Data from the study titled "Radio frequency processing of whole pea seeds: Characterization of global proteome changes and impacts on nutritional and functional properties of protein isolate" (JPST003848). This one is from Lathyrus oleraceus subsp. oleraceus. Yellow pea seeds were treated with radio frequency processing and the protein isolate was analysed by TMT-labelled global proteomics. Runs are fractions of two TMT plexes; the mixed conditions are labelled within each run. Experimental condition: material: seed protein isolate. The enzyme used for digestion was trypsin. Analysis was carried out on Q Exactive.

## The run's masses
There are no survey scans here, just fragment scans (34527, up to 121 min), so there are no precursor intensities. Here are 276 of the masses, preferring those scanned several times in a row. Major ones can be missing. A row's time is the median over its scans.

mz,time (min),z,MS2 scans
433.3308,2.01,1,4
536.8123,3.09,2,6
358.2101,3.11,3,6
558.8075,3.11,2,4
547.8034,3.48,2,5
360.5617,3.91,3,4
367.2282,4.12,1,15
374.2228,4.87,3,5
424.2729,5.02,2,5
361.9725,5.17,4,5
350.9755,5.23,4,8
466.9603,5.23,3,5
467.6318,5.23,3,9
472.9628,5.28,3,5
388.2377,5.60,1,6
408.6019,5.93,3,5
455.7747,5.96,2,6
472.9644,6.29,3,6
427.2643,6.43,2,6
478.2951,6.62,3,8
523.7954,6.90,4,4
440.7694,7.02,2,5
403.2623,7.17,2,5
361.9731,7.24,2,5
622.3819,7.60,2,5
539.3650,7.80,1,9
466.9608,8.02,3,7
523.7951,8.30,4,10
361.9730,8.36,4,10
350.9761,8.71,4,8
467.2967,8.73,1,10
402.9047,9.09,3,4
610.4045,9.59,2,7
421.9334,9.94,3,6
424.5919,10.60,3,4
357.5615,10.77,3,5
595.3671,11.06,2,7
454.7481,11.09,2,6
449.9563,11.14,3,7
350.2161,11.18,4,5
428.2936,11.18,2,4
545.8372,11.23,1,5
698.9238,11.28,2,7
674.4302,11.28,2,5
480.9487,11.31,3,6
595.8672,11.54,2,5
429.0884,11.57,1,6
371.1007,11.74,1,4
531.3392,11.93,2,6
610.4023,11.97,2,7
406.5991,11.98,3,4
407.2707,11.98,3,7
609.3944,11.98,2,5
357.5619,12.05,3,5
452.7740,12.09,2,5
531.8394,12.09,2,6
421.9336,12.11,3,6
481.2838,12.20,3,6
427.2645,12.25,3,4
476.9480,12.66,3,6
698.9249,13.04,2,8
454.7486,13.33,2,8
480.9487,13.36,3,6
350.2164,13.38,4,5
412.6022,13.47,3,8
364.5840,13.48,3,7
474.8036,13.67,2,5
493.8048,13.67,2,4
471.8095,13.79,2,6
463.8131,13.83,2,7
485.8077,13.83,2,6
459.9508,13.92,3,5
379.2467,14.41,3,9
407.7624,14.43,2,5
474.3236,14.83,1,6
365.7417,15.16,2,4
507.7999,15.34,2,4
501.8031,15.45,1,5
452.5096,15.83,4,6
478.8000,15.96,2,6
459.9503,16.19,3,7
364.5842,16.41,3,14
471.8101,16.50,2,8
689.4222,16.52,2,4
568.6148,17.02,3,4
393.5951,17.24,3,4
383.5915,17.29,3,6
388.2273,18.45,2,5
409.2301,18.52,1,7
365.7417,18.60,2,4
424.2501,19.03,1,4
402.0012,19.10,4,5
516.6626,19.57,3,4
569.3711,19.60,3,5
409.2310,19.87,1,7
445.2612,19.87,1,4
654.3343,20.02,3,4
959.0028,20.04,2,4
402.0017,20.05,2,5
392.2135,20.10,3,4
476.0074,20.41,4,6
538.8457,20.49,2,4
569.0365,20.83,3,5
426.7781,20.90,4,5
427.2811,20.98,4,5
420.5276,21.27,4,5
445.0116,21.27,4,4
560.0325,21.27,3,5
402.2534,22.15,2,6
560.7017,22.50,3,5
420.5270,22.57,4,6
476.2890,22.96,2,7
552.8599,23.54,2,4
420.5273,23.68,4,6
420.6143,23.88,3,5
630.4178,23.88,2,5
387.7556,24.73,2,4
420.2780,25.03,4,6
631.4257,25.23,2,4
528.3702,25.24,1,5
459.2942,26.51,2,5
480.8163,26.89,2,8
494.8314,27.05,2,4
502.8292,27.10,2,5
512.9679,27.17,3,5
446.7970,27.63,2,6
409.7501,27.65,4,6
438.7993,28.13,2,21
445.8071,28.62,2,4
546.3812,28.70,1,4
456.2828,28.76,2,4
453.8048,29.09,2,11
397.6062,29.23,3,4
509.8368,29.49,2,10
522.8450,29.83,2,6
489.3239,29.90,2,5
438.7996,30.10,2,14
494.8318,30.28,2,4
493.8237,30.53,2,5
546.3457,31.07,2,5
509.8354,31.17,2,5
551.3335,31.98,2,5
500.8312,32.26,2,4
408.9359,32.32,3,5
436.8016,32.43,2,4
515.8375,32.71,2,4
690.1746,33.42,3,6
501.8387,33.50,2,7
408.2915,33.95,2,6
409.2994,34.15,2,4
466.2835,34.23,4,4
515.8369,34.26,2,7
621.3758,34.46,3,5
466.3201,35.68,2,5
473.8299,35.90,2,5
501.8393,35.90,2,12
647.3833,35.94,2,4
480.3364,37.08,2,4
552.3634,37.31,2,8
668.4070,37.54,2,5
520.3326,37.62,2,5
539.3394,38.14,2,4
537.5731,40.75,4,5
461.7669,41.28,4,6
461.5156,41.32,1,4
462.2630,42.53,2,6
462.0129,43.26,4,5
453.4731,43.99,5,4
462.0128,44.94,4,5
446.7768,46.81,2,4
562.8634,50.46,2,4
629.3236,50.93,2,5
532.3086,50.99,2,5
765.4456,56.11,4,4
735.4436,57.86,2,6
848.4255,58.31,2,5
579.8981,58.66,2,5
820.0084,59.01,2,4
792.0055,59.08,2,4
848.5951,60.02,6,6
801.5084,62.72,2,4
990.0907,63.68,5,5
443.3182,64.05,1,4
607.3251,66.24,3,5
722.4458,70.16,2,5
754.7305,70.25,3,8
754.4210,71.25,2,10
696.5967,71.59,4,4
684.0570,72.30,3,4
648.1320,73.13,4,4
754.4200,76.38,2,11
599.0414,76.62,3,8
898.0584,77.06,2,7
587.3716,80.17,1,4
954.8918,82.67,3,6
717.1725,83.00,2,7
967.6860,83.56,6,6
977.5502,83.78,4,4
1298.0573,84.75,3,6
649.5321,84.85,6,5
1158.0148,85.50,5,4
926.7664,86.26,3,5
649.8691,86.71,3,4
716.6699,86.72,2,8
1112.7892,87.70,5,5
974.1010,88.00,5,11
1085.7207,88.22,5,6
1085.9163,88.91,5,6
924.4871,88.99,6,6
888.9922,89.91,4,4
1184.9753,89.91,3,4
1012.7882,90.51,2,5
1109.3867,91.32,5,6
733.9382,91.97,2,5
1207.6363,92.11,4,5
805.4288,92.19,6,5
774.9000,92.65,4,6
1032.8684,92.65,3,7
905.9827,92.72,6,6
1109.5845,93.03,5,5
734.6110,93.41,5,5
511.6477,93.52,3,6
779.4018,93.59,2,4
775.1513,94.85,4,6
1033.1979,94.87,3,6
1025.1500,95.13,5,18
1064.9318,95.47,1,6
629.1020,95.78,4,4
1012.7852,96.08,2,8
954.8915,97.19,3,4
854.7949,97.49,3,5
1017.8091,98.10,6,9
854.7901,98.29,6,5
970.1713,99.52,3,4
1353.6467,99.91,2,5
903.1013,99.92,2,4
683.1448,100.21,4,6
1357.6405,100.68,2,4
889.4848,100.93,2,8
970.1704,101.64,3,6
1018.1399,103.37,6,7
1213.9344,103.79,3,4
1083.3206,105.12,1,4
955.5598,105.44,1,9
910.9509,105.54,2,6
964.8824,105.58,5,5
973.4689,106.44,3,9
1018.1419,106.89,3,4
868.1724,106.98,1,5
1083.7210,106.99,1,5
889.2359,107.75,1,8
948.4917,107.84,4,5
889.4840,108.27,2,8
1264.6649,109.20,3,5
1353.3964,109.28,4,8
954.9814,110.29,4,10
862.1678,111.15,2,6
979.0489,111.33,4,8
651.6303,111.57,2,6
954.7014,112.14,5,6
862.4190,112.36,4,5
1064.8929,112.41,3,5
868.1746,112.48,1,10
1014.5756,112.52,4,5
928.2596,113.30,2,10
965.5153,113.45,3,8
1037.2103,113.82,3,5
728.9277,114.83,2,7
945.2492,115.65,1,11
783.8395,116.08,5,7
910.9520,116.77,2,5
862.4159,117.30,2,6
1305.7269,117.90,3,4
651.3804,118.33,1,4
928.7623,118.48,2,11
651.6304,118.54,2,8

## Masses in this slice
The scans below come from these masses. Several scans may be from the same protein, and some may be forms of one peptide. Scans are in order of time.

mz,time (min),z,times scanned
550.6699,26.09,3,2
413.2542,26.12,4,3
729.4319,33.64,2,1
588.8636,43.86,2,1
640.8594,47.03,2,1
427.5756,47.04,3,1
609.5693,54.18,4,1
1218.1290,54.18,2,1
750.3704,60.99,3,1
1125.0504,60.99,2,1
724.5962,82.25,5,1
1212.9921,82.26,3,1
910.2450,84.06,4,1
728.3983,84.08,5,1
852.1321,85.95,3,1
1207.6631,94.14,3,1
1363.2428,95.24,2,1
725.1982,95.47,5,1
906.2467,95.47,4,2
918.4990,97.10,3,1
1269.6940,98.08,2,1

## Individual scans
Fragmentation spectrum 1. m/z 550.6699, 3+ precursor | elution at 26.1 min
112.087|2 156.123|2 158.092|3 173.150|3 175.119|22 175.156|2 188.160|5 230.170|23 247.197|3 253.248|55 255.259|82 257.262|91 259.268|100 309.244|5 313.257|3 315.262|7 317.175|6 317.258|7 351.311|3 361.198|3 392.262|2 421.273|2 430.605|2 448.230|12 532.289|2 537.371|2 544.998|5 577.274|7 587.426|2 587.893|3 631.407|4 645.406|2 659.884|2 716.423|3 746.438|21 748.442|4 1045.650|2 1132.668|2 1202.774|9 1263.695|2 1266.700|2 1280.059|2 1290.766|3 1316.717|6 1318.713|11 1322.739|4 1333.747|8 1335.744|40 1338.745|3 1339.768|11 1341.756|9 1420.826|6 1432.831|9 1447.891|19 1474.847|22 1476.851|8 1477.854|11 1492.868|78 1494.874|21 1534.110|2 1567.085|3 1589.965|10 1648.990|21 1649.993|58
Putative peptide: [TMT6plex]-K[TMT6plex]K[TMT6plex]EESWR [good, 90%]
Ions assigned: 112.087 -> R-NH3 immonium | 158.092 -> y1-NH3 | 175.119 -> y1 | 230.170 -> whole tag | 361.198 -> y2 | 448.230 -> y3 | 532.289 -> y6²⁺ | 537.371 -> b3²⁺ | 544.998 -> precursor-NH3³⁺ | 577.274 -> y4 | 587.426 -> b1 | 645.406 -> b5²⁺ | 1202.774 -> b4 | 1649.993 -> precursor

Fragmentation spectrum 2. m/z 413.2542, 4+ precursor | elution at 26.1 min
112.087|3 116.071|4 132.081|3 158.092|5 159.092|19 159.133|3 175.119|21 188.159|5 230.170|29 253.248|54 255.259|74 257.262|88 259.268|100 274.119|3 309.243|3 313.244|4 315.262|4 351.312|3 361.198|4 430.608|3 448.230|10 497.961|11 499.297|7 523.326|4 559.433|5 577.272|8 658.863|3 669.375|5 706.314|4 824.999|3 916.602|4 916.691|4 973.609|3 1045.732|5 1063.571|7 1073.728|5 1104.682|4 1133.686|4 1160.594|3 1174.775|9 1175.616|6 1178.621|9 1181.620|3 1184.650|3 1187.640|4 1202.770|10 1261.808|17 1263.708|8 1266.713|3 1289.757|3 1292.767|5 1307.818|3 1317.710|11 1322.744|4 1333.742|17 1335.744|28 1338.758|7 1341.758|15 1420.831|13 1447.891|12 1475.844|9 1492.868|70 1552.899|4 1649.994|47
The same neutral mass as scan 1, at another charge and at about the same time. Shared peaks include scan 1's b4, y1, y2, y3 and y4.
Putative peptide: [TMT6plex]-K[TMT6plex]K[TMT6plex]EESWR [good, 90%]
Ions assigned: 112.087 -> R-NH3 immonium | 158.092 -> y1-NH3 | 159.092 -> W immonium | 175.119 -> y1 | 230.170 -> whole tag | 361.198 -> y2 | 430.608 -> b5³⁺ | 448.230 -> y3 | 559.433 -> a1 | 577.272 -> y4 | 706.314 -> y5 | 916.691 -> a2 | 1045.732 -> a3 | 1063.571 -> y6 | 1073.728 -> b3 | 1174.775 -> a4 | 1202.770 -> b4 | 1649.994 -> precursor

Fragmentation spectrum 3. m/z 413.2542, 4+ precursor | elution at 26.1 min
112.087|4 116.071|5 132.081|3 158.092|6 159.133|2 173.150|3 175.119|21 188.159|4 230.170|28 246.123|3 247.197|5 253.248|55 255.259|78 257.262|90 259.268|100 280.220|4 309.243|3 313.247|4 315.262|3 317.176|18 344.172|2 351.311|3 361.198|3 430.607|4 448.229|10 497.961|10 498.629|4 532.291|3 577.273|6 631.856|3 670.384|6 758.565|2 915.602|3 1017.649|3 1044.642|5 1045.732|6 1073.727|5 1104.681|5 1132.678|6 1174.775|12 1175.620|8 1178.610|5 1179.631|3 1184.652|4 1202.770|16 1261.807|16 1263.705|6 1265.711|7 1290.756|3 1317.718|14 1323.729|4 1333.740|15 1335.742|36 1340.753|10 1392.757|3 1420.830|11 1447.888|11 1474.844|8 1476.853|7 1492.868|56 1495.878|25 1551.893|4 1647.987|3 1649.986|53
The same precursor as scan 2 and at about the same time. The peaks in common include that scan's b3, b4, b5³⁺, y1, y2, y3 and y4.
Putative peptide: [TMT6plex]-K[TMT6plex]K[TMT6plex]EESWR [good, 90%]
Ions assigned: 112.087 -> R-NH3 immonium | 158.092 -> y1-NH3 | 175.119 -> y1 | 230.170 -> whole tag | 344.172 -> y2-NH3 | 361.198 -> y2 | 430.607 -> b5³⁺ | 448.229 -> y3 | 532.291 -> y6²⁺ | 577.273 -> y4 | 1045.732 -> a3 | 1073.727 -> b3 | 1174.775 -> a4 | 1202.770 -> b4 | 1649.986 -> precursor

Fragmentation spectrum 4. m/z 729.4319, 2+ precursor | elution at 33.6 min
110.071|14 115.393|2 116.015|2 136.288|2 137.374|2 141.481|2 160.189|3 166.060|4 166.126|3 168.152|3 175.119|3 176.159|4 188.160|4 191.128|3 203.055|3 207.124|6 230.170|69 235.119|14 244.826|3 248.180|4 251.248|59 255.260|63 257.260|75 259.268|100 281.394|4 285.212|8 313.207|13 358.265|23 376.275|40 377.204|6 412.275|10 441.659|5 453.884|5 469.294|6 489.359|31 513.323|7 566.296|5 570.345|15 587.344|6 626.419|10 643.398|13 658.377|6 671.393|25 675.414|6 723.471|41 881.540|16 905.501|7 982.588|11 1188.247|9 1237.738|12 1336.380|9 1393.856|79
Putative peptide: [TMT6plex]-M[Oxidation]VTGTPHIK[TMT6plex] [firm, 99%]
Ions assigned: 110.071 -> H immonium | 230.170 -> whole tag | 358.265 -> y1-H2O | 376.275 -> y1 | 377.204 -> b1 | 412.275 -> b2-CH4SO | 489.359 -> y2 | 513.323 -> b3-CH4SO | 570.345 -> b4-CH4SO | 626.419 -> y3 | 671.393 -> b5-CH4SO | 723.471 -> y4 | 881.540 -> y6 | 905.501 -> b7-CH4SO | 982.588 -> y7

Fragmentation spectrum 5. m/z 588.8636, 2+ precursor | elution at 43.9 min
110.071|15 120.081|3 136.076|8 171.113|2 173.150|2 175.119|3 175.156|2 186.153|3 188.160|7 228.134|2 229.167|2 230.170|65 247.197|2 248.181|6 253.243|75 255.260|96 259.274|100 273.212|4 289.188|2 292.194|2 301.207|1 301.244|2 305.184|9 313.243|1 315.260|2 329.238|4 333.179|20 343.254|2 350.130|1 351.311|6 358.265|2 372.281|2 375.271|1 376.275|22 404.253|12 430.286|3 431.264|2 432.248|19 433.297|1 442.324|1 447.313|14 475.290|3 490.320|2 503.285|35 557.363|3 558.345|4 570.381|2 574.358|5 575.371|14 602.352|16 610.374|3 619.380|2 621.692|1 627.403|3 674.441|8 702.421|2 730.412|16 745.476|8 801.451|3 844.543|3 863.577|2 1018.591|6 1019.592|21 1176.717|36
Putative peptide: [+229.1629]-CVAVQAK[+229.1629] [good, 90%]
Ions assigned: 230.170 -> whole tag | 305.184 -> a1 | 333.179 -> b1 | 358.265 -> y1-H2O | 376.275 -> y1 | 404.253 -> a2 | 430.286 -> y2-NH3 | 432.248 -> b2 | 447.313 -> y2 | 475.290 -> a3 | 503.285 -> b3 | 557.363 -> y3-H2O | 558.345 -> y3-NH3 | 574.358 -> a4 | 575.371 -> y3 | 602.352 -> b4 | 674.441 -> y4 | 702.421 -> a5 | 730.412 -> b5 | 745.476 -> y5 | 801.451 -> b6 | 844.543 -> y6 | 1176.717 -> precursor

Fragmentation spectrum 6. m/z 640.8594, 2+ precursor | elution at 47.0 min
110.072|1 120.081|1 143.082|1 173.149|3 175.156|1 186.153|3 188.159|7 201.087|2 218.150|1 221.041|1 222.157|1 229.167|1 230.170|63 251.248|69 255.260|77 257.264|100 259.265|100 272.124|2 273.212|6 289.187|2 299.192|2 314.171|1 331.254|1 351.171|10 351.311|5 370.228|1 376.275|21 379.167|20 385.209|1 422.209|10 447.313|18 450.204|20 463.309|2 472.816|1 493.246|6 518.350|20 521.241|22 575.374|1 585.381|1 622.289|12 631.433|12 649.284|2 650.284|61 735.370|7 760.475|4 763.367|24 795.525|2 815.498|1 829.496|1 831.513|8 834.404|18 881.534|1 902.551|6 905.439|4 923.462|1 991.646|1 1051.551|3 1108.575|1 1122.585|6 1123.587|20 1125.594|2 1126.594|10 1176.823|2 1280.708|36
Putative peptide: [+229.1629]-C[+45.9877]AAEIAAK[+229.1629] [good, 90%]
Ions assigned: 230.170 -> whole tag | 272.124 -> internal AAE | 314.171 -> internal AEI | 351.171 -> a1 | 376.275 -> y1 | 379.167 -> b1 | 385.209 -> internal AAEI | 422.209 -> a2 | 447.313 -> y2 | 450.204 -> b2 | 493.246 -> a3 | 518.350 -> y3 | 521.241 -> b3 | 622.289 -> a4 | 631.433 -> y4 | 650.284 -> b4 | 735.370 -> a5 | 760.475 -> y5 | 763.367 -> b5 | 831.513 -> y6 | 834.404 -> b6 | 902.551 -> y7 | 905.439 -> b7 | 1280.708 -> precursor

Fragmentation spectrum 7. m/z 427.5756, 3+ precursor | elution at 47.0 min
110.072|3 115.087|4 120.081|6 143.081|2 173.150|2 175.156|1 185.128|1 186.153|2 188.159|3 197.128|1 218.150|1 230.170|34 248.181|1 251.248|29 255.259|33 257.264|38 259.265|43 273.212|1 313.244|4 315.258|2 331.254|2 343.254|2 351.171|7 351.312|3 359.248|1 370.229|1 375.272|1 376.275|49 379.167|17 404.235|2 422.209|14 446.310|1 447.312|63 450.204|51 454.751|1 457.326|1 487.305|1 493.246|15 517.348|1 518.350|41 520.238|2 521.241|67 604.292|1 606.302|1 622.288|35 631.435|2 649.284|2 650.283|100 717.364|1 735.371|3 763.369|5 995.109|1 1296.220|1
The same neutral mass as scan 6, at another charge and at about the same time. The peaks in common include scan 6's b2, b3, b4, b5, y1, y2, y3 and y4.
Putative peptide: [+229.1629]-C[+45.9877]AAEIAAK[+229.1629] [good, 90%]
Ions assigned: 115.087 -> internal AA-CO | 143.081 -> internal AA | 185.128 -> internal IA | 230.170 -> whole tag | 351.171 -> a1 | 359.248 -> y1-NH3 | 376.275 -> y1 | 379.167 -> b1 | 422.209 -> a2 | 447.312 -> y2 | 450.204 -> b2 | 493.246 -> a3 | 518.350 -> y3 | 521.241 -> b3 | 622.288 -> a4 | 631.435 -> y4 | 650.283 -> b4 | 735.371 -> a5 | 763.369 -> b5

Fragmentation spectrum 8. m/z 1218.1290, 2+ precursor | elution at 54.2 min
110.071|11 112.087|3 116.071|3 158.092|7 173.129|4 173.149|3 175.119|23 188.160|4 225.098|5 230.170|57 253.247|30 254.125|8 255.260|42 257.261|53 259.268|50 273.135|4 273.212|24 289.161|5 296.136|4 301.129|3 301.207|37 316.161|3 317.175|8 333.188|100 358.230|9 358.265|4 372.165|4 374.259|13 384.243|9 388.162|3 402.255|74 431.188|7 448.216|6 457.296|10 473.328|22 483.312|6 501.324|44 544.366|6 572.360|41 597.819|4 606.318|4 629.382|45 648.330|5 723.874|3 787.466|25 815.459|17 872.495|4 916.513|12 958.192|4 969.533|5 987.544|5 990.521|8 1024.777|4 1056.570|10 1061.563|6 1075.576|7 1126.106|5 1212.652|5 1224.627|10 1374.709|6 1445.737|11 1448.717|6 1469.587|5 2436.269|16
Putative peptide: [TMT6plex]-ATVAGWTASHYATQLTVDGTR [firm, 99%]
Ions assigned: 110.071 -> H immonium | 112.087 -> R-NH3 immonium | 158.092 -> y1-NH3 | 175.119 -> y1 | 225.098 -> internal SH | 230.170 -> whole tag | 273.135 -> internal HY-CO | 273.212 -> a1 | 296.136 -> internal ASH | 301.129 -> internal HY | 301.207 -> b1 | 316.161 -> y3-NH3 | 333.188 -> y3 | 372.165 -> internal HYA | 374.259 -> a2 | 384.243 -> b2-H2O | 388.162 -> internal SHY | 402.255 -> b2 | 431.188 -> y4-NH3 | 448.216 -> y4 | 473.328 -> a3 | 483.312 -> b3-H2O | 501.324 -> b3 | 544.366 -> a4 | 572.360 -> b4 | 606.318 -> b10²⁺ | 629.382 -> b5 | 648.330 -> y6 | 787.466 -> a6 | 815.459 -> b6 | 916.513 -> b7 | 969.533 -> b8-H2O | 987.544 -> b8 | 990.521 -> y9 | 1056.570 -> b9-H2O | 1061.563 -> y10 | 1224.627 -> y11 | 1374.709 -> b11 | 1445.737 -> b12 | 1448.717 -> y13

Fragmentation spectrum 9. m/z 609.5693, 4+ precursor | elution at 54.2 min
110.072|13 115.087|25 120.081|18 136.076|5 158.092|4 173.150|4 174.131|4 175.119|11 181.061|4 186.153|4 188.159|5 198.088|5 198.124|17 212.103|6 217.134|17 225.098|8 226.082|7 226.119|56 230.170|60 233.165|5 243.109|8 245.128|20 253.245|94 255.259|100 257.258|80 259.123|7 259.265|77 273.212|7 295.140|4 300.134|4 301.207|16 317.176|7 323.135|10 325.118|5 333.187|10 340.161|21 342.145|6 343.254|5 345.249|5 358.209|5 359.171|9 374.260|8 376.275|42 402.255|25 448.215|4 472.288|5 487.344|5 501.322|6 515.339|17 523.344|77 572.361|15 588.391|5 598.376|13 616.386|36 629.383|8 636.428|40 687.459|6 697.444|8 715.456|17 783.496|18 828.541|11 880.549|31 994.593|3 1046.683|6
Same neutral mass as scan 8, at another charge and at about the same time. Recurring here: that scan's b1, b2, b3, b4, b5, y1, y3 and y4.
Putative peptide: [TMT6plex]-ATVAGWTASHYATQLTVDGTR [good, 90%]
Ions assigned: 110.072 -> H immonium | 136.076 -> Y immonium | 158.092 -> y1-NH3 | 175.119 -> y1 | 230.170 -> whole tag | 273.212 -> a1 | 301.207 -> b1 | 333.187 -> y3 | 374.260 -> a2 | 402.255 -> b2 | 448.215 -> y4 | 501.322 -> b3 | 572.361 -> b4 | 629.383 -> b5

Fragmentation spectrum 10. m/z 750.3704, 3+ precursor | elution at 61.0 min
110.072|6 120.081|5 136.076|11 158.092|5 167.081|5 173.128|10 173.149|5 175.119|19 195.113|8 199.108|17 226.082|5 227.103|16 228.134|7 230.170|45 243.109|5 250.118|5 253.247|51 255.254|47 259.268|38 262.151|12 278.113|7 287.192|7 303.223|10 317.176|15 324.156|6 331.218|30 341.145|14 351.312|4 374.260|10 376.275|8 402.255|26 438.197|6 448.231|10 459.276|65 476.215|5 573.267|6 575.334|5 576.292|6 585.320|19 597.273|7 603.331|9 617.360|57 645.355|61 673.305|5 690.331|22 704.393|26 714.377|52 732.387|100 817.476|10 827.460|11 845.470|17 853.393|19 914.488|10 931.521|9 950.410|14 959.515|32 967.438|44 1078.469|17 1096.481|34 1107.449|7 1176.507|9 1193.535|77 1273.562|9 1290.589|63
Putative peptide: [TMT6plex]-TAGWSLNPPENYNQWSR [firm, 99%]
Ions assigned: 136.076 -> Y immonium | 158.092 -> y1-NH3 | 175.119 -> y1 | 195.113 -> internal PP | 199.108 -> internal PE-CO | 227.103 -> internal PE | 228.134 -> internal LN | 230.170 -> whole tag | 243.109 -> internal NQ | 250.118 -> internal NY-CO | 262.151 -> y2 | 278.113 -> internal NY | 303.223 -> a1 | 324.156 -> internal PPE | 331.218 -> b1 | 341.145 -> internal PEN | 374.260 -> a2 | 402.255 -> b2 | 438.197 -> internal NPPE | 448.231 -> y3 | 459.276 -> b3 | 576.292 -> y4 | 597.273 -> y9²⁺ | 617.360 -> a4 | 645.355 -> b4 | 673.305 -> y5-NH3 | 690.331 -> y5 | 704.393 -> a5 | 714.377 -> b5-H2O | 732.387 -> b5 | 817.476 -> a6 | 827.460 -> b6-H2O | 845.470 -> b6 | 853.393 -> y6 | 931.521 -> a7 | 950.410 -> y7-NH3 | 959.515 -> b7 | 967.438 -> y7 | 1078.469 -> y8-H2O | 1096.481 -> y8 | 1176.507 -> y9-NH3 | 1193.535 -> y9 | 1273.562 -> y10-NH3 | 1290.589 -> y10

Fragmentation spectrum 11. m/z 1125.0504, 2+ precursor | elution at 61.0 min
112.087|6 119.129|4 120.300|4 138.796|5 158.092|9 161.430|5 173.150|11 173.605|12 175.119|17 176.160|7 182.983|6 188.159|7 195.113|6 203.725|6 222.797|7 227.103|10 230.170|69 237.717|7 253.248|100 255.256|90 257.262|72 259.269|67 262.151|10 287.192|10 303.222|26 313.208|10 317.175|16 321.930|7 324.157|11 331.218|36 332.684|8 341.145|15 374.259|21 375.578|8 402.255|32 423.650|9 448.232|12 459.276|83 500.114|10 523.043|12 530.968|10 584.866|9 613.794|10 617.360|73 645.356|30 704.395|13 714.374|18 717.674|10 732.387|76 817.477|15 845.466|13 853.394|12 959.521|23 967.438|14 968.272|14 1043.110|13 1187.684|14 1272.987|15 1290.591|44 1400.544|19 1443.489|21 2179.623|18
Same neutral mass as scan 10, at another charge and at about the same time. Recurring here: that scan's b6, b7, y1, y2, y3, y6, y7 and y10.
Putative peptide: [TMT6plex]-TAGWSLNPPENYNQWSR [firm, 99%]
Ions assigned: 112.087 -> R-NH3 immonium | 158.092 -> y1-NH3 | 175.119 -> y1 | 230.170 -> whole tag | 262.151 -> y2 | 303.222 -> a1 | 324.157 -> internal PPE | 331.218 -> b1 | 341.145 -> internal PEN | 374.259 -> a2 | 402.255 -> b2 | 448.232 -> y3 | 459.276 -> b3 | 617.360 -> a4 | 645.356 -> b4 | 704.395 -> a5 | 714.374 -> b5-H2O | 732.387 -> b5 | 817.477 -> a6 | 845.466 -> b6 | 853.394 -> y6 | 959.521 -> b7 | 967.438 -> y7 | 1290.591 -> y10

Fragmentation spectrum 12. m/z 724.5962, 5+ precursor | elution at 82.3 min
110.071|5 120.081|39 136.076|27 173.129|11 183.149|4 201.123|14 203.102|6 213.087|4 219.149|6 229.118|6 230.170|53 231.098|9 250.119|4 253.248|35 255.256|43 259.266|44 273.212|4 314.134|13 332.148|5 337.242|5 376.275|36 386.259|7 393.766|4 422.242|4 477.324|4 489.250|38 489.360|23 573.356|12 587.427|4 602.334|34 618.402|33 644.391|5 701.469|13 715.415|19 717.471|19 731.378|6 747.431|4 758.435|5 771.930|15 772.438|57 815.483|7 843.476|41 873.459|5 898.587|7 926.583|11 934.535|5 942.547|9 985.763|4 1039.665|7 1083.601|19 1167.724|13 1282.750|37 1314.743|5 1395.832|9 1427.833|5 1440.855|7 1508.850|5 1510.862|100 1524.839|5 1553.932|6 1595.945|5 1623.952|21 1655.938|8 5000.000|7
Putative peptide: [TMT6plex]-GSDILGAVTETVSDIGSSM[Oxidation]IK[TMT6plex]PIDNANT[Dehydrated]K[TMT6plex] [tentative, 60%]
Ions assigned: 230.170 -> whole tag | 376.275 -> y1 | 489.250 -> b3 | 573.356 -> y3 | 602.334 -> b4 | 644.391 -> y4 | 715.415 -> b5 | 758.435 -> y5 | 772.438 -> b6 | 815.483 -> a7 | 843.476 -> b7 | 873.459 -> y6 | 942.547 -> b8 | 1083.601 -> y8 | 1440.855 -> y9 | 1553.932 -> y10

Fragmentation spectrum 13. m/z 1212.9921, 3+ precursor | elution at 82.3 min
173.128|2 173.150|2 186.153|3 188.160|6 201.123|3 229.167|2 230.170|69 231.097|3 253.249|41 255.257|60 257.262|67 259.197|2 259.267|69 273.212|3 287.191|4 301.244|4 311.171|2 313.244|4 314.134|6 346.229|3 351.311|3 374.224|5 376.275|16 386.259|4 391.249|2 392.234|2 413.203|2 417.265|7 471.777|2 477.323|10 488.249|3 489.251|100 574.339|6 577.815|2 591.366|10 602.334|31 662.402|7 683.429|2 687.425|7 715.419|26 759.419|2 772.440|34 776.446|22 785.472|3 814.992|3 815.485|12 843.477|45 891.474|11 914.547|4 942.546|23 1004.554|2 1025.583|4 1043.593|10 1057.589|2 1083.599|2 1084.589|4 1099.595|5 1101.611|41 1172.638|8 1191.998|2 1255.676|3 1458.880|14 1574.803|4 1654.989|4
Putative peptide: [TMT6plex]-GSDILGAVTETVSDIGSSM[Oxidation]IK[TMT6plex]PIDNANTK[TMT6plex] [firm, 99%]
Ions assigned: 173.128 -> internal VT-CO | 201.123 -> internal VT | 230.170 -> whole tag | 231.097 -> internal TE | 259.197 -> a1 | 287.191 -> b1 | 346.229 -> a2 | 374.224 -> b2 | 376.275 -> y1 | 477.323 -> y2 | 489.251 -> b3 | 574.339 -> y3-NH3 | 591.366 -> y3 | 602.334 -> b4 | 662.402 -> y4 | 683.429 -> internal K[TMT6plex]PID | 687.425 -> a5 | 715.419 -> b5 | 759.419 -> y5-NH3 | 772.440 -> b6 | 776.446 -> y5 | 815.485 -> a7 | 843.477 -> b7 | 891.474 -> y6 | 914.547 -> a8 | 942.546 -> b8 | 1004.554 -> y7 | 1025.583 -> b9-H2O | 1043.593 -> b9 | 1083.599 -> y8-H2O | 1084.589 -> y8-NH3 | 1101.611 -> y8 | 1172.638 -> b10 | 1255.676 -> b11-H2O | 1458.880 -> y9 | 1574.803 -> b14 | 1654.989 -> y11-CH4SO

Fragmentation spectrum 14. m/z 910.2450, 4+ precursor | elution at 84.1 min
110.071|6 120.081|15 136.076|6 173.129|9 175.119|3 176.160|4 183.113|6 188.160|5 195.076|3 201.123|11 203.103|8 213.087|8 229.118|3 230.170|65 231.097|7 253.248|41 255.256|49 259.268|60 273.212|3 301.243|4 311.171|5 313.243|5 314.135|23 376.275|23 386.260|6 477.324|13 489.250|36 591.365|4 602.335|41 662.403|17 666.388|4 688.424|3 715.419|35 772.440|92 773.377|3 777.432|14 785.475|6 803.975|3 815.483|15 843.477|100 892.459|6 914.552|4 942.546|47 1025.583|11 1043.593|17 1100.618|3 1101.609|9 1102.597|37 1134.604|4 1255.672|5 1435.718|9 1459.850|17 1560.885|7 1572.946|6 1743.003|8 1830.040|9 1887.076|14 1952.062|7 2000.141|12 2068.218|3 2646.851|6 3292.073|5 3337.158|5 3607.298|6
Relative to scan 13, the neutral mass is about 1.00 Da heavier. The peaks in common include that scan's b6, b7, b8, b9, y1, y2, y3 and y4. Shifted by that mass: that scan's y5 to 777.432, y6 to 892.459, y8 to 1102.597, y9 to 1459.850.
Putative peptide: [TMT6plex]-GSDILGAVTETVSDIGSSM[Oxidation]IK[TMT6plex]PIDN[Deamidated]ANTK[TMT6plex] [firm, 99%]
Ions assigned: 173.129 -> internal VT-CO | 183.113 -> internal VT-H2O | 201.123 -> internal VT | 203.103 -> internal TE-CO | 213.087 -> internal TE-H2O | 229.118 -> internal DI | 230.170 -> whole tag | 231.097 -> internal TE | 376.275 -> y1 | 477.324 -> y2 | 489.250 -> b3 | 591.365 -> y3 | 602.335 -> b4 | 662.403 -> y4 | 715.419 -> b5 | 772.440 -> b6 | 777.432 -> y5 | 815.483 -> a7 | 843.477 -> b7 | 892.459 -> y6 | 914.552 -> a8 | 942.546 -> b8 | 1025.583 -> b9-H2O | 1043.593 -> b9 | 1102.597 -> y8 | 1255.672 -> b11-H2O | 1459.850 -> y9 | 1572.946 -> y10 | 1743.003 -> y12-CH4SO | 1830.040 -> y13-CH4SO | 2000.141 -> y15-CH4SO

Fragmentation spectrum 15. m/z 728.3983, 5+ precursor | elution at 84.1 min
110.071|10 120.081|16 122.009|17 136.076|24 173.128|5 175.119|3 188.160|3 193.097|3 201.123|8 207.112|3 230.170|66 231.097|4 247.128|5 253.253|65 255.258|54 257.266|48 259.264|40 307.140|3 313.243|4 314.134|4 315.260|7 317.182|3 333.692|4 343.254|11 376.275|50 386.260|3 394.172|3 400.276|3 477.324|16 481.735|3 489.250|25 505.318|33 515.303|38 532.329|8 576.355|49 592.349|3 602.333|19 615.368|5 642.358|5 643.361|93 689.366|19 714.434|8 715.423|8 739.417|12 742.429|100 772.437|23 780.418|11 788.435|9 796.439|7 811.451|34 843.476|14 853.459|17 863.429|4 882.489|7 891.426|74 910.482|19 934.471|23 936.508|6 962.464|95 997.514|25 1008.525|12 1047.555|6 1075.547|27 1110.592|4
Putative peptide: [TMT6plex]-GSDILGAVTETVSDIGSSM[Oxidation]IK[TMT6plex]PIDNAN[Deamidated]TK[TMT6plex] [tentative, 40%]; else [TMT6plex]-GSDILGAVTETVSDIGSSM[Oxidation]IK[TMT6plex]PIDNANTK[TMT6plex] as its M+1 isotope [speculative, 35%]; else [TMT6plex]-GSDILGAVTETVSDIGSSMIK[TMT6plex]P[Oxidation]IDNAN[Deamidated]TK[TMT6plex] [speculative, 5%]
Ions assigned for the first candidate: 230.170 -> whole tag | 376.275 -> y1 | 477.324 -> y2 | 489.250 -> b3 | 592.349 -> y3 | 602.333 -> b4 | 715.423 -> b5 | 772.437 -> b6 | 843.476 -> b7

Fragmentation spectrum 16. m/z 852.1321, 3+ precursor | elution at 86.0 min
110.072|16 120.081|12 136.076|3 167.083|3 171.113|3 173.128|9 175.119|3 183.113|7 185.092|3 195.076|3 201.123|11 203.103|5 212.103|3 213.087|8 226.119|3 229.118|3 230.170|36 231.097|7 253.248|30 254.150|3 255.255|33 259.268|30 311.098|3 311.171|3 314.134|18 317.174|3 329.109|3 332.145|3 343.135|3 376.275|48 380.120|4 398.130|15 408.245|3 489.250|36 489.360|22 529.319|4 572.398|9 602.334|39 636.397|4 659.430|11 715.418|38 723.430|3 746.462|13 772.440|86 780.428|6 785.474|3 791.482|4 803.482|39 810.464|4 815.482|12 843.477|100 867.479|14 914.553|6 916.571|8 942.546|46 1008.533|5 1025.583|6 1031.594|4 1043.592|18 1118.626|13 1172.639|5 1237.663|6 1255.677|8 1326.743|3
Against scan 13, this peptide measures about 1082.58 Da lighter. Shared peaks include that scan's b4, b5, b6, b7, b8, b9, b10 and y1.
Putative peptide: [TMT6plex]-GSDILGAVTETVSDIGSSM[Oxidation]IK[TMT6plex] [firm, 99%]
Ions assigned: 171.113 -> internal LG | 173.128 -> internal VT-CO | 183.113 -> internal VT-H2O | 201.123 -> internal VT | 203.103 -> internal TE-CO | 213.087 -> internal TE-H2O | 229.118 -> internal DI | 230.170 -> whole tag | 231.097 -> internal TE | 314.134 -> internal TET-H2O | 332.145 -> internal TET | 376.275 -> y1 | 489.250 -> b3 | 489.360 -> y2 | 572.398 -> y3-CH4SO | 602.334 -> b4 | 636.397 -> y3 | 659.430 -> y4-CH4SO | 715.418 -> b5 | 723.430 -> y4 | 746.462 -> y5-CH4SO | 772.440 -> b6 | 803.482 -> y6-CH4SO | 810.464 -> y5 | 815.482 -> a7 | 843.477 -> b7 | 867.479 -> y6 | 914.553 -> a8 | 916.571 -> y7-CH4SO | 942.546 -> b8 | 1025.583 -> b9-H2O | 1031.594 -> y8-CH4SO | 1043.592 -> b9 | 1118.626 -> y9-CH4SO | 1172.639 -> b10 | 1255.677 -> b11-H2O

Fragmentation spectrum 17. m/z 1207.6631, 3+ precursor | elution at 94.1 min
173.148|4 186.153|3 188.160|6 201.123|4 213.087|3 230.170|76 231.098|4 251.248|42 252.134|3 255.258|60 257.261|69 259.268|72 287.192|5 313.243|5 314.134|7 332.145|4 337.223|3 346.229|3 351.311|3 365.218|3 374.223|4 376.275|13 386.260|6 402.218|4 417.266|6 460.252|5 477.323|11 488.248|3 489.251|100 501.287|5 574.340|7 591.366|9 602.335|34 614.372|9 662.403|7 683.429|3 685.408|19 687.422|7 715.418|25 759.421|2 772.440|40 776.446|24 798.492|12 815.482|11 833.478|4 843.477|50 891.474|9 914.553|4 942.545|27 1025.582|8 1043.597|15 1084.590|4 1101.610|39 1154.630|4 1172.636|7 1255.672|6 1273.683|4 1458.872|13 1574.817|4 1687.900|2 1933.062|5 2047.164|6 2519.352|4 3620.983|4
Relative to scan 13, the neutral mass is about 15.99 Da lighter. Recurring here: that scan's y1, y2, y3, y4, y5, y6, y8 and y9.
Putative peptide: [TMT6plex]-GSDILGAVTETVSDIGSSMIK[TMT6plex]PIDNANTK[TMT6plex] [firm, 99%]
Ions assigned: 201.123 -> internal VT | 213.087 -> internal TE-H2O | 230.170 -> whole tag | 231.098 -> internal TE | 287.192 -> b1 | 314.134 -> internal TET-H2O | 332.145 -> internal TET | 346.229 -> a2 | 374.223 -> b2 | 376.275 -> y1 | 477.323 -> y2 | 489.251 -> b3 | 574.340 -> y3-NH3 | 591.366 -> y3 | 602.335 -> b4 | 662.403 -> y4 | 683.429 -> internal K[TMT6plex]PID | 687.422 -> a5 | 715.418 -> b5 | 759.421 -> y5-NH3 | 772.440 -> b6 | 776.446 -> y5 | 815.482 -> a7 | 843.477 -> b7 | 891.474 -> y6 | 914.553 -> a8 | 942.545 -> b8 | 1025.582 -> b9-H2O | 1043.597 -> b9 | 1084.590 -> y8-NH3 | 1101.610 -> y8 | 1154.630 -> b10-H2O | 1172.636 -> b10 | 1255.672 -> b11-H2O | 1273.683 -> b11 | 1458.872 -> y9 | 1574.817 -> b14 | 1687.900 -> b15 | 2047.164 -> y15 | 3620.983 -> precursor

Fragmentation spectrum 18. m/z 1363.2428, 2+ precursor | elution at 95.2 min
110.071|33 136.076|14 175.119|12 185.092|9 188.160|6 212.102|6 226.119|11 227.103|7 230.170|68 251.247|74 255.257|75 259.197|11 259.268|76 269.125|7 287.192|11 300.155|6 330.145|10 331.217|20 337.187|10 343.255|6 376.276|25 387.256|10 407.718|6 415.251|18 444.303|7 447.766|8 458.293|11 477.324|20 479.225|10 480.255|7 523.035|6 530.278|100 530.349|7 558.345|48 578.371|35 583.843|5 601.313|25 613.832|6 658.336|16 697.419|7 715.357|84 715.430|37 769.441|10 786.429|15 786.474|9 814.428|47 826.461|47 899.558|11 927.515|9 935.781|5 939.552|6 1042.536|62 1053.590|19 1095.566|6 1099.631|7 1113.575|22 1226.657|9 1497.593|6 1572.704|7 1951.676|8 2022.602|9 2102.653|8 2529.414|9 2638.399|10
Putative peptide: [TMT6plex]-GQDAGGVLDAIGETIAEIAHTTK[TMT6plex] [firm, 99%]
Ions assigned: 110.071 -> H immonium | 230.170 -> whole tag | 259.197 -> a1 | 287.192 -> b1 | 300.155 -> internal LDA | 376.276 -> y1 | 387.256 -> a2 | 415.251 -> b2 | 477.324 -> y2 | 530.278 -> b3 | 578.371 -> y3 | 601.313 -> b4 | 658.336 -> b5 | 697.419 -> y4-H2O | 715.357 -> b6 | 715.430 -> y4 | 769.441 -> y5-NH3 | 786.429 -> a7 | 786.474 -> y5 | 814.428 -> b7 | 899.558 -> y6 | 927.515 -> b8 | 1042.536 -> b9 | 1095.566 -> b10-H2O | 1099.631 -> y8 | 1113.575 -> b10 | 1226.657 -> b11

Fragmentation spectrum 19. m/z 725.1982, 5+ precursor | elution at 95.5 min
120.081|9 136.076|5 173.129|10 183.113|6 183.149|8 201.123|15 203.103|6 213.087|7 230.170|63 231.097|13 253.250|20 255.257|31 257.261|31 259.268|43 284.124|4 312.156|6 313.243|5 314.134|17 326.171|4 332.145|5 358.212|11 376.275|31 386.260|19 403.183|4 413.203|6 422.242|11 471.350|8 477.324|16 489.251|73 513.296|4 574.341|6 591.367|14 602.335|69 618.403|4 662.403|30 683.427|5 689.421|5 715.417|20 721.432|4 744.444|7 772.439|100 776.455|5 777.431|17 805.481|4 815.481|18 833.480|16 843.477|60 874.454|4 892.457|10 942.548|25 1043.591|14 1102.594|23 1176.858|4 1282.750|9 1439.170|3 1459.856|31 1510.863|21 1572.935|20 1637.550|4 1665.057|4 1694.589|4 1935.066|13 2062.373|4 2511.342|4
Relative to scan 17, the neutral mass is about 0.99 Da heavier. Shared peaks include that scan's b6, b7, b8, b9, y1, y2, y3 and y4. Shifted by that mass: scan 17's y5 to 777.431, y6 to 892.457, y8 to 1102.594, y9 to 1459.856.
Putative peptide: [TMT6plex]-GSDILGAVTETVSDIGSSMIK[TMT6plex]PIDN[Deamidated]ANTK[TMT6plex] [firm, 99%]
Ions assigned: 173.129 -> internal VT-CO | 183.113 -> internal VT-H2O | 201.123 -> internal VT | 203.103 -> internal TE-CO | 213.087 -> internal TE-H2O | 230.170 -> whole tag | 231.097 -> internal TE | 314.134 -> internal TET-H2O | 326.171 -> internal PID | 332.145 -> internal TET | 376.275 -> y1 | 403.183 -> internal TVSD | 471.350 -> internal IK[TMT6plex] | 477.324 -> y2 | 489.251 -> b3 | 574.341 -> y3-NH3 | 591.367 -> y3 | 602.335 -> b4 | 662.403 -> y4 | 683.427 -> internal K[TMT6plex]PID | 689.421 -> internal SMIK[TMT6plex] | 715.417 -> b5 | 744.444 -> a6 | 772.439 -> b6 | 777.431 -> y5 | 815.481 -> a7 | 843.477 -> b7 | 874.454 -> y6-H2O | 892.457 -> y6 | 942.548 -> b8 | 1043.591 -> b9 | 1102.594 -> y8 | 1459.856 -> y9 | 1572.935 -> y10 | 1935.066 -> y14

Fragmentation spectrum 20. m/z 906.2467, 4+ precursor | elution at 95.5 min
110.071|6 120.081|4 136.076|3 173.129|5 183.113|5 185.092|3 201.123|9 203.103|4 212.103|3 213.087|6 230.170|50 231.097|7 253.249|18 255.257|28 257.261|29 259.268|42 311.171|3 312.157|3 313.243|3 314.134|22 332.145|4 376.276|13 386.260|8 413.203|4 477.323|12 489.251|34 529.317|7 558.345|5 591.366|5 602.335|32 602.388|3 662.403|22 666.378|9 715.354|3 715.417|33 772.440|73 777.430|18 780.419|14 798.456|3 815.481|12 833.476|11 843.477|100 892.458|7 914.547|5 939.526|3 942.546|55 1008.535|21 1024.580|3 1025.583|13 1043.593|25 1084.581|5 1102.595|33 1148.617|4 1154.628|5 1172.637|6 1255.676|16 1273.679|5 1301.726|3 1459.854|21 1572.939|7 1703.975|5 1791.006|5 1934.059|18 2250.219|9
The same neutral mass as scan 19, in a different charge state and at about the same time. Recurring here: scan 19's y2, y3, y4, y5, y6, y8, y9 and y10.
Putative peptide: [TMT6plex]-GSDILGAVTETVSDIGSSMIK[TMT6plex]PIDN[Deamidated]ANTK[TMT6plex] [firm, 99%]
Ions assigned: 173.129 -> internal VT-CO | 183.113 -> internal VT-H2O | 201.123 -> internal VT | 203.103 -> internal TE-CO | 213.087 -> internal TE-H2O | 230.170 -> whole tag | 231.097 -> internal TE | 314.134 -> internal TET-H2O | 332.145 -> internal TET | 376.276 -> y1 | 477.323 -> y2 | 489.251 -> b3 | 591.366 -> y3 | 602.335 -> b4 | 602.388 -> internal MIK[TMT6plex] | 662.403 -> y4 | 715.417 -> b5 | 772.440 -> b6 | 777.430 -> y5 | 815.481 -> a7 | 843.477 -> b7 | 892.458 -> y6 | 914.547 -> a8 | 939.526 -> y13²⁺ | 942.546 -> b8 | 1024.580 -> y15²⁺ | 1025.583 -> b9-H2O | 1043.593 -> b9 | 1084.581 -> y8-H2O | 1102.595 -> y8 | 1154.628 -> b10-H2O | 1172.637 -> b10 | 1255.676 -> b11-H2O | 1273.679 -> b11 | 1459.854 -> y9 | 1572.939 -> y10 | 1703.975 -> y11 | 1791.006 -> y12 | 2250.219 -> y17

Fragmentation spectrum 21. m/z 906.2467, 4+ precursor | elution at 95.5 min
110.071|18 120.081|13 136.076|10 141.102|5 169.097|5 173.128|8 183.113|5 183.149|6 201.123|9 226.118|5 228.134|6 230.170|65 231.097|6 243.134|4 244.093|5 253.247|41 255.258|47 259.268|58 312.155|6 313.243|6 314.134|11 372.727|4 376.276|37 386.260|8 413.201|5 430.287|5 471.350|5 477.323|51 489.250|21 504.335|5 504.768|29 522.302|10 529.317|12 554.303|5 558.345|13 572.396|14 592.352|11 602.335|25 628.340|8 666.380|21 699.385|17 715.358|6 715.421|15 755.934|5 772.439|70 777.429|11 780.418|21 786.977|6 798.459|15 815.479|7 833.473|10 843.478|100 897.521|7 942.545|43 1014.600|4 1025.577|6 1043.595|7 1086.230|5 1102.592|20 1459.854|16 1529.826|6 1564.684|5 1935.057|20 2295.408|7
Same precursor as scan 20 and at about the same time. A modification may sit on another residue here, which would move the fragments between the two sites. The peaks in common include that scan's b7, b8, b9, y1, y2, y5, y8 and y9.
Putative peptide: [TMT6plex]-GSDILGAVTETVSDIGSSMIK[TMT6plex]PIDNAN[Deamidated]TK[TMT6plex] [firm, 98%]
Ions assigned: 173.128 -> internal VT-CO | 183.113 -> internal VT-H2O | 201.123 -> internal VT | 228.134 -> internal GAV | 230.170 -> whole tag | 231.097 -> internal TE | 376.276 -> y1 | 471.350 -> internal IK[TMT6plex] | 477.323 -> y2 | 489.250 -> b3 | 592.352 -> y3 | 602.335 -> b4 | 715.421 -> b5 | 772.439 -> b6 | 777.429 -> y5 | 786.977 -> y10²⁺ | 815.479 -> a7 | 843.478 -> b7 | 942.545 -> b8 | 1025.577 -> b9-H2O | 1043.595 -> b9 | 1102.592 -> y8 | 1459.854 -> y9 | 1935.057 -> y14

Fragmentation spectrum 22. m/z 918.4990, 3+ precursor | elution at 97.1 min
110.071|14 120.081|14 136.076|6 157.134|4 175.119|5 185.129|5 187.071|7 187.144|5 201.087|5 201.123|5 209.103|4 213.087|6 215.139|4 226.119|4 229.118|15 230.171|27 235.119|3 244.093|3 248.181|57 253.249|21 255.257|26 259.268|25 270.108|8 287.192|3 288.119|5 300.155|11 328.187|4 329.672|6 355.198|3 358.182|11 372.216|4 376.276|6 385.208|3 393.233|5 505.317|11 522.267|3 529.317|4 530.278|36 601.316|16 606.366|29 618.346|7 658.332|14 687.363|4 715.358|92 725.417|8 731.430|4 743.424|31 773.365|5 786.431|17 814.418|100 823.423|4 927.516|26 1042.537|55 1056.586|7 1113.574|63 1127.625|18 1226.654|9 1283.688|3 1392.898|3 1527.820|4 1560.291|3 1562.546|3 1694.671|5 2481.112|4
Compared with scan 18, this peptide measures about 28.00 Da heavier. The peaks in common include scan 18's b5, b6, b7, b8, b9, b10, b11 and y1. Shifted by that mass: that scan's y2 to 505.317, y3 to 606.366, y4 to 743.424, y8 to 1127.625.
Putative peptide: [TMT6plex]-GQDAGGVLDAIGETIAEIAHTT[Formyl]K[TMT6plex] [good, 90%]
Ions assigned: 110.071 -> H immonium | 157.134 -> internal AI-CO | 185.129 -> internal AI | 187.071 -> internal DA | 187.144 -> internal TI-CO | 201.087 -> internal AE | 201.123 -> internal LD-CO | 209.103 -> internal AH | 215.139 -> internal TI | 229.118 -> internal LD | 230.171 -> whole tag | 244.093 -> internal QD | 270.108 -> internal GET-H2O | 287.192 -> b1 | 288.119 -> internal GET | 300.155 -> internal LDA | 328.187 -> internal VLD | 372.216 -> y4²⁺ | 376.276 -> y1 | 385.208 -> internal GVLD | 505.317 -> y2 | 530.278 -> b3 | 601.316 -> b4 | 606.366 -> y3 | 658.332 -> b5 | 687.363 -> a6 | 715.358 -> b6 | 725.417 -> y4-H2O | 743.424 -> y4 | 786.431 -> a7 | 814.418 -> b7 | 927.516 -> b8 | 1042.537 -> b9 | 1056.586 -> y7 | 1113.574 -> b10 | 1127.625 -> y8 | 1226.654 -> b11 | 1283.688 -> b12 | 1527.820 -> y12

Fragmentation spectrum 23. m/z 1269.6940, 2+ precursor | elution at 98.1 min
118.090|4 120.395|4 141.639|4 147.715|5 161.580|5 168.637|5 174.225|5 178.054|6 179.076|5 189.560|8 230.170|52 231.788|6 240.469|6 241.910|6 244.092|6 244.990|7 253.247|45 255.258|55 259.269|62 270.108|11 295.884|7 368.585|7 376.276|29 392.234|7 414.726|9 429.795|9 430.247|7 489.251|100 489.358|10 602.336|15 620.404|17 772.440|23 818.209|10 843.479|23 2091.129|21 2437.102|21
Relative to scan 16, this peptide measures about 16.00 Da lighter. The peaks in common include that scan's b3, b4, b6, b7, y1 and y2. Moved by the same mass: that scan's y3 to 620.404.
Putative peptide: [TMT6plex]-GSDILGAVTETVSDIGSSMIK[TMT6plex] [good, 90%]
Ions assigned: 230.170 -> whole tag | 376.276 -> y1 | 489.251 -> b3 | 489.358 -> y2 | 602.336 -> b4 | 620.404 -> y3 | 772.440 -> b6 | 843.479 -> b7

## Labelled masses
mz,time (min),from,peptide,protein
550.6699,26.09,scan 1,[TMT6plex]-K[TMT6plex]K[TMT6plex]EESWR,SBP65
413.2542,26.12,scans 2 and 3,[TMT6plex]-K[TMT6plex]K[TMT6plex]EESWR,SBP65
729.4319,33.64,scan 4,[TMT6plex]-M[Oxidation]VTGTPHIK[TMT6plex],SBP65
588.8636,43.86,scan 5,[+229.1629]-CVAVQAK[+229.1629],SBP65
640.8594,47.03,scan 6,[+229.1629]-C[+45.9877]AAEIAAK[+229.1629],SBP65
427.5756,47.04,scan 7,[+229.1629]-C[+45.9877]AAEIAAK[+229.1629],SBP65
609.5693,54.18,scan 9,[TMT6plex]-ATVAGWTASHYATQLTVDGTR,SBP65
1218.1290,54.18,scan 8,[TMT6plex]-ATVAGWTASHYATQLTVDGTR,SBP65
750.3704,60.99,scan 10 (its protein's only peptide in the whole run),[TMT6plex]-TAGWSLNPPENYNQWSR,Phytocyanin domain-containing protein (A0A9D4XKN2) (rests on one peptide)
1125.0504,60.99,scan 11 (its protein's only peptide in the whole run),[TMT6plex]-TAGWSLNPPENYNQWSR,Phytocyanin domain-containing protein (A0A9D4XKN2) (rests on one peptide)
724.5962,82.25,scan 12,[TMT6plex]-GSDILGAVTETVSDIGSSM[Oxidation]IK[TMT6plex]PIDNANT[Dehydrated]K[TMT6plex] (uncertain),"SBP65, if the peptide is right"
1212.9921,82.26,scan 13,[TMT6plex]-GSDILGAVTETVSDIGSSM[Oxidation]IK[TMT6plex]PIDNANTK[TMT6plex],SBP65
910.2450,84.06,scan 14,[TMT6plex]-GSDILGAVTETVSDIGSSM[Oxidation]IK[TMT6plex]PIDN[Deamidated]ANTK[TMT6plex],SBP65
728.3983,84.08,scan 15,[TMT6plex]-GSDILGAVTETVSDIGSSM[Oxidation]IK[TMT6plex]PIDNAN[Deamidated]TK[TMT6plex] (only a guess),"SBP65, if the peptide is right"
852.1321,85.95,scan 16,[TMT6plex]-GSDILGAVTETVSDIGSSM[Oxidation]IK[TMT6plex],SBP65
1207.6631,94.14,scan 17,[TMT6plex]-GSDILGAVTETVSDIGSSMIK[TMT6plex]PIDNANTK[TMT6plex],SBP65
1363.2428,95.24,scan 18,[TMT6plex]-GQDAGGVLDAIGETIAEIAHTTK[TMT6plex],SBP65
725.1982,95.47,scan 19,[TMT6plex]-GSDILGAVTETVSDIGSSMIK[TMT6plex]PIDN[Deamidated]ANTK[TMT6plex],SBP65
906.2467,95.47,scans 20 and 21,[TMT6plex]-GSDILGAVTETVSDIGSSMIK[TMT6plex]PIDN[Deamidated]ANTK[TMT6plex],SBP65
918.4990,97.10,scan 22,[TMT6plex]-GQDAGGVLDAIGETIAEIAHTT[Formyl]K[TMT6plex],SBP65
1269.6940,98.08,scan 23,[TMT6plex]-GSDILGAVTETVSDIGSSMIK[TMT6plex],SBP65

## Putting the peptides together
- Scans 1, 2, 3, 4, 5, 6, 7, 8, 9, 13, 14, 16, 17, 18, 19, 20, 21, 22 and 23: 8 peptides of Seed biotin-containing protein SBP65 (SBP65, Q41060). These scans cover residues 128-136, 289-295, 311-318, 327-347, 393-399, 447-475 and 488-510 of its 551 residues. Scans 12 and 15 may belong here too.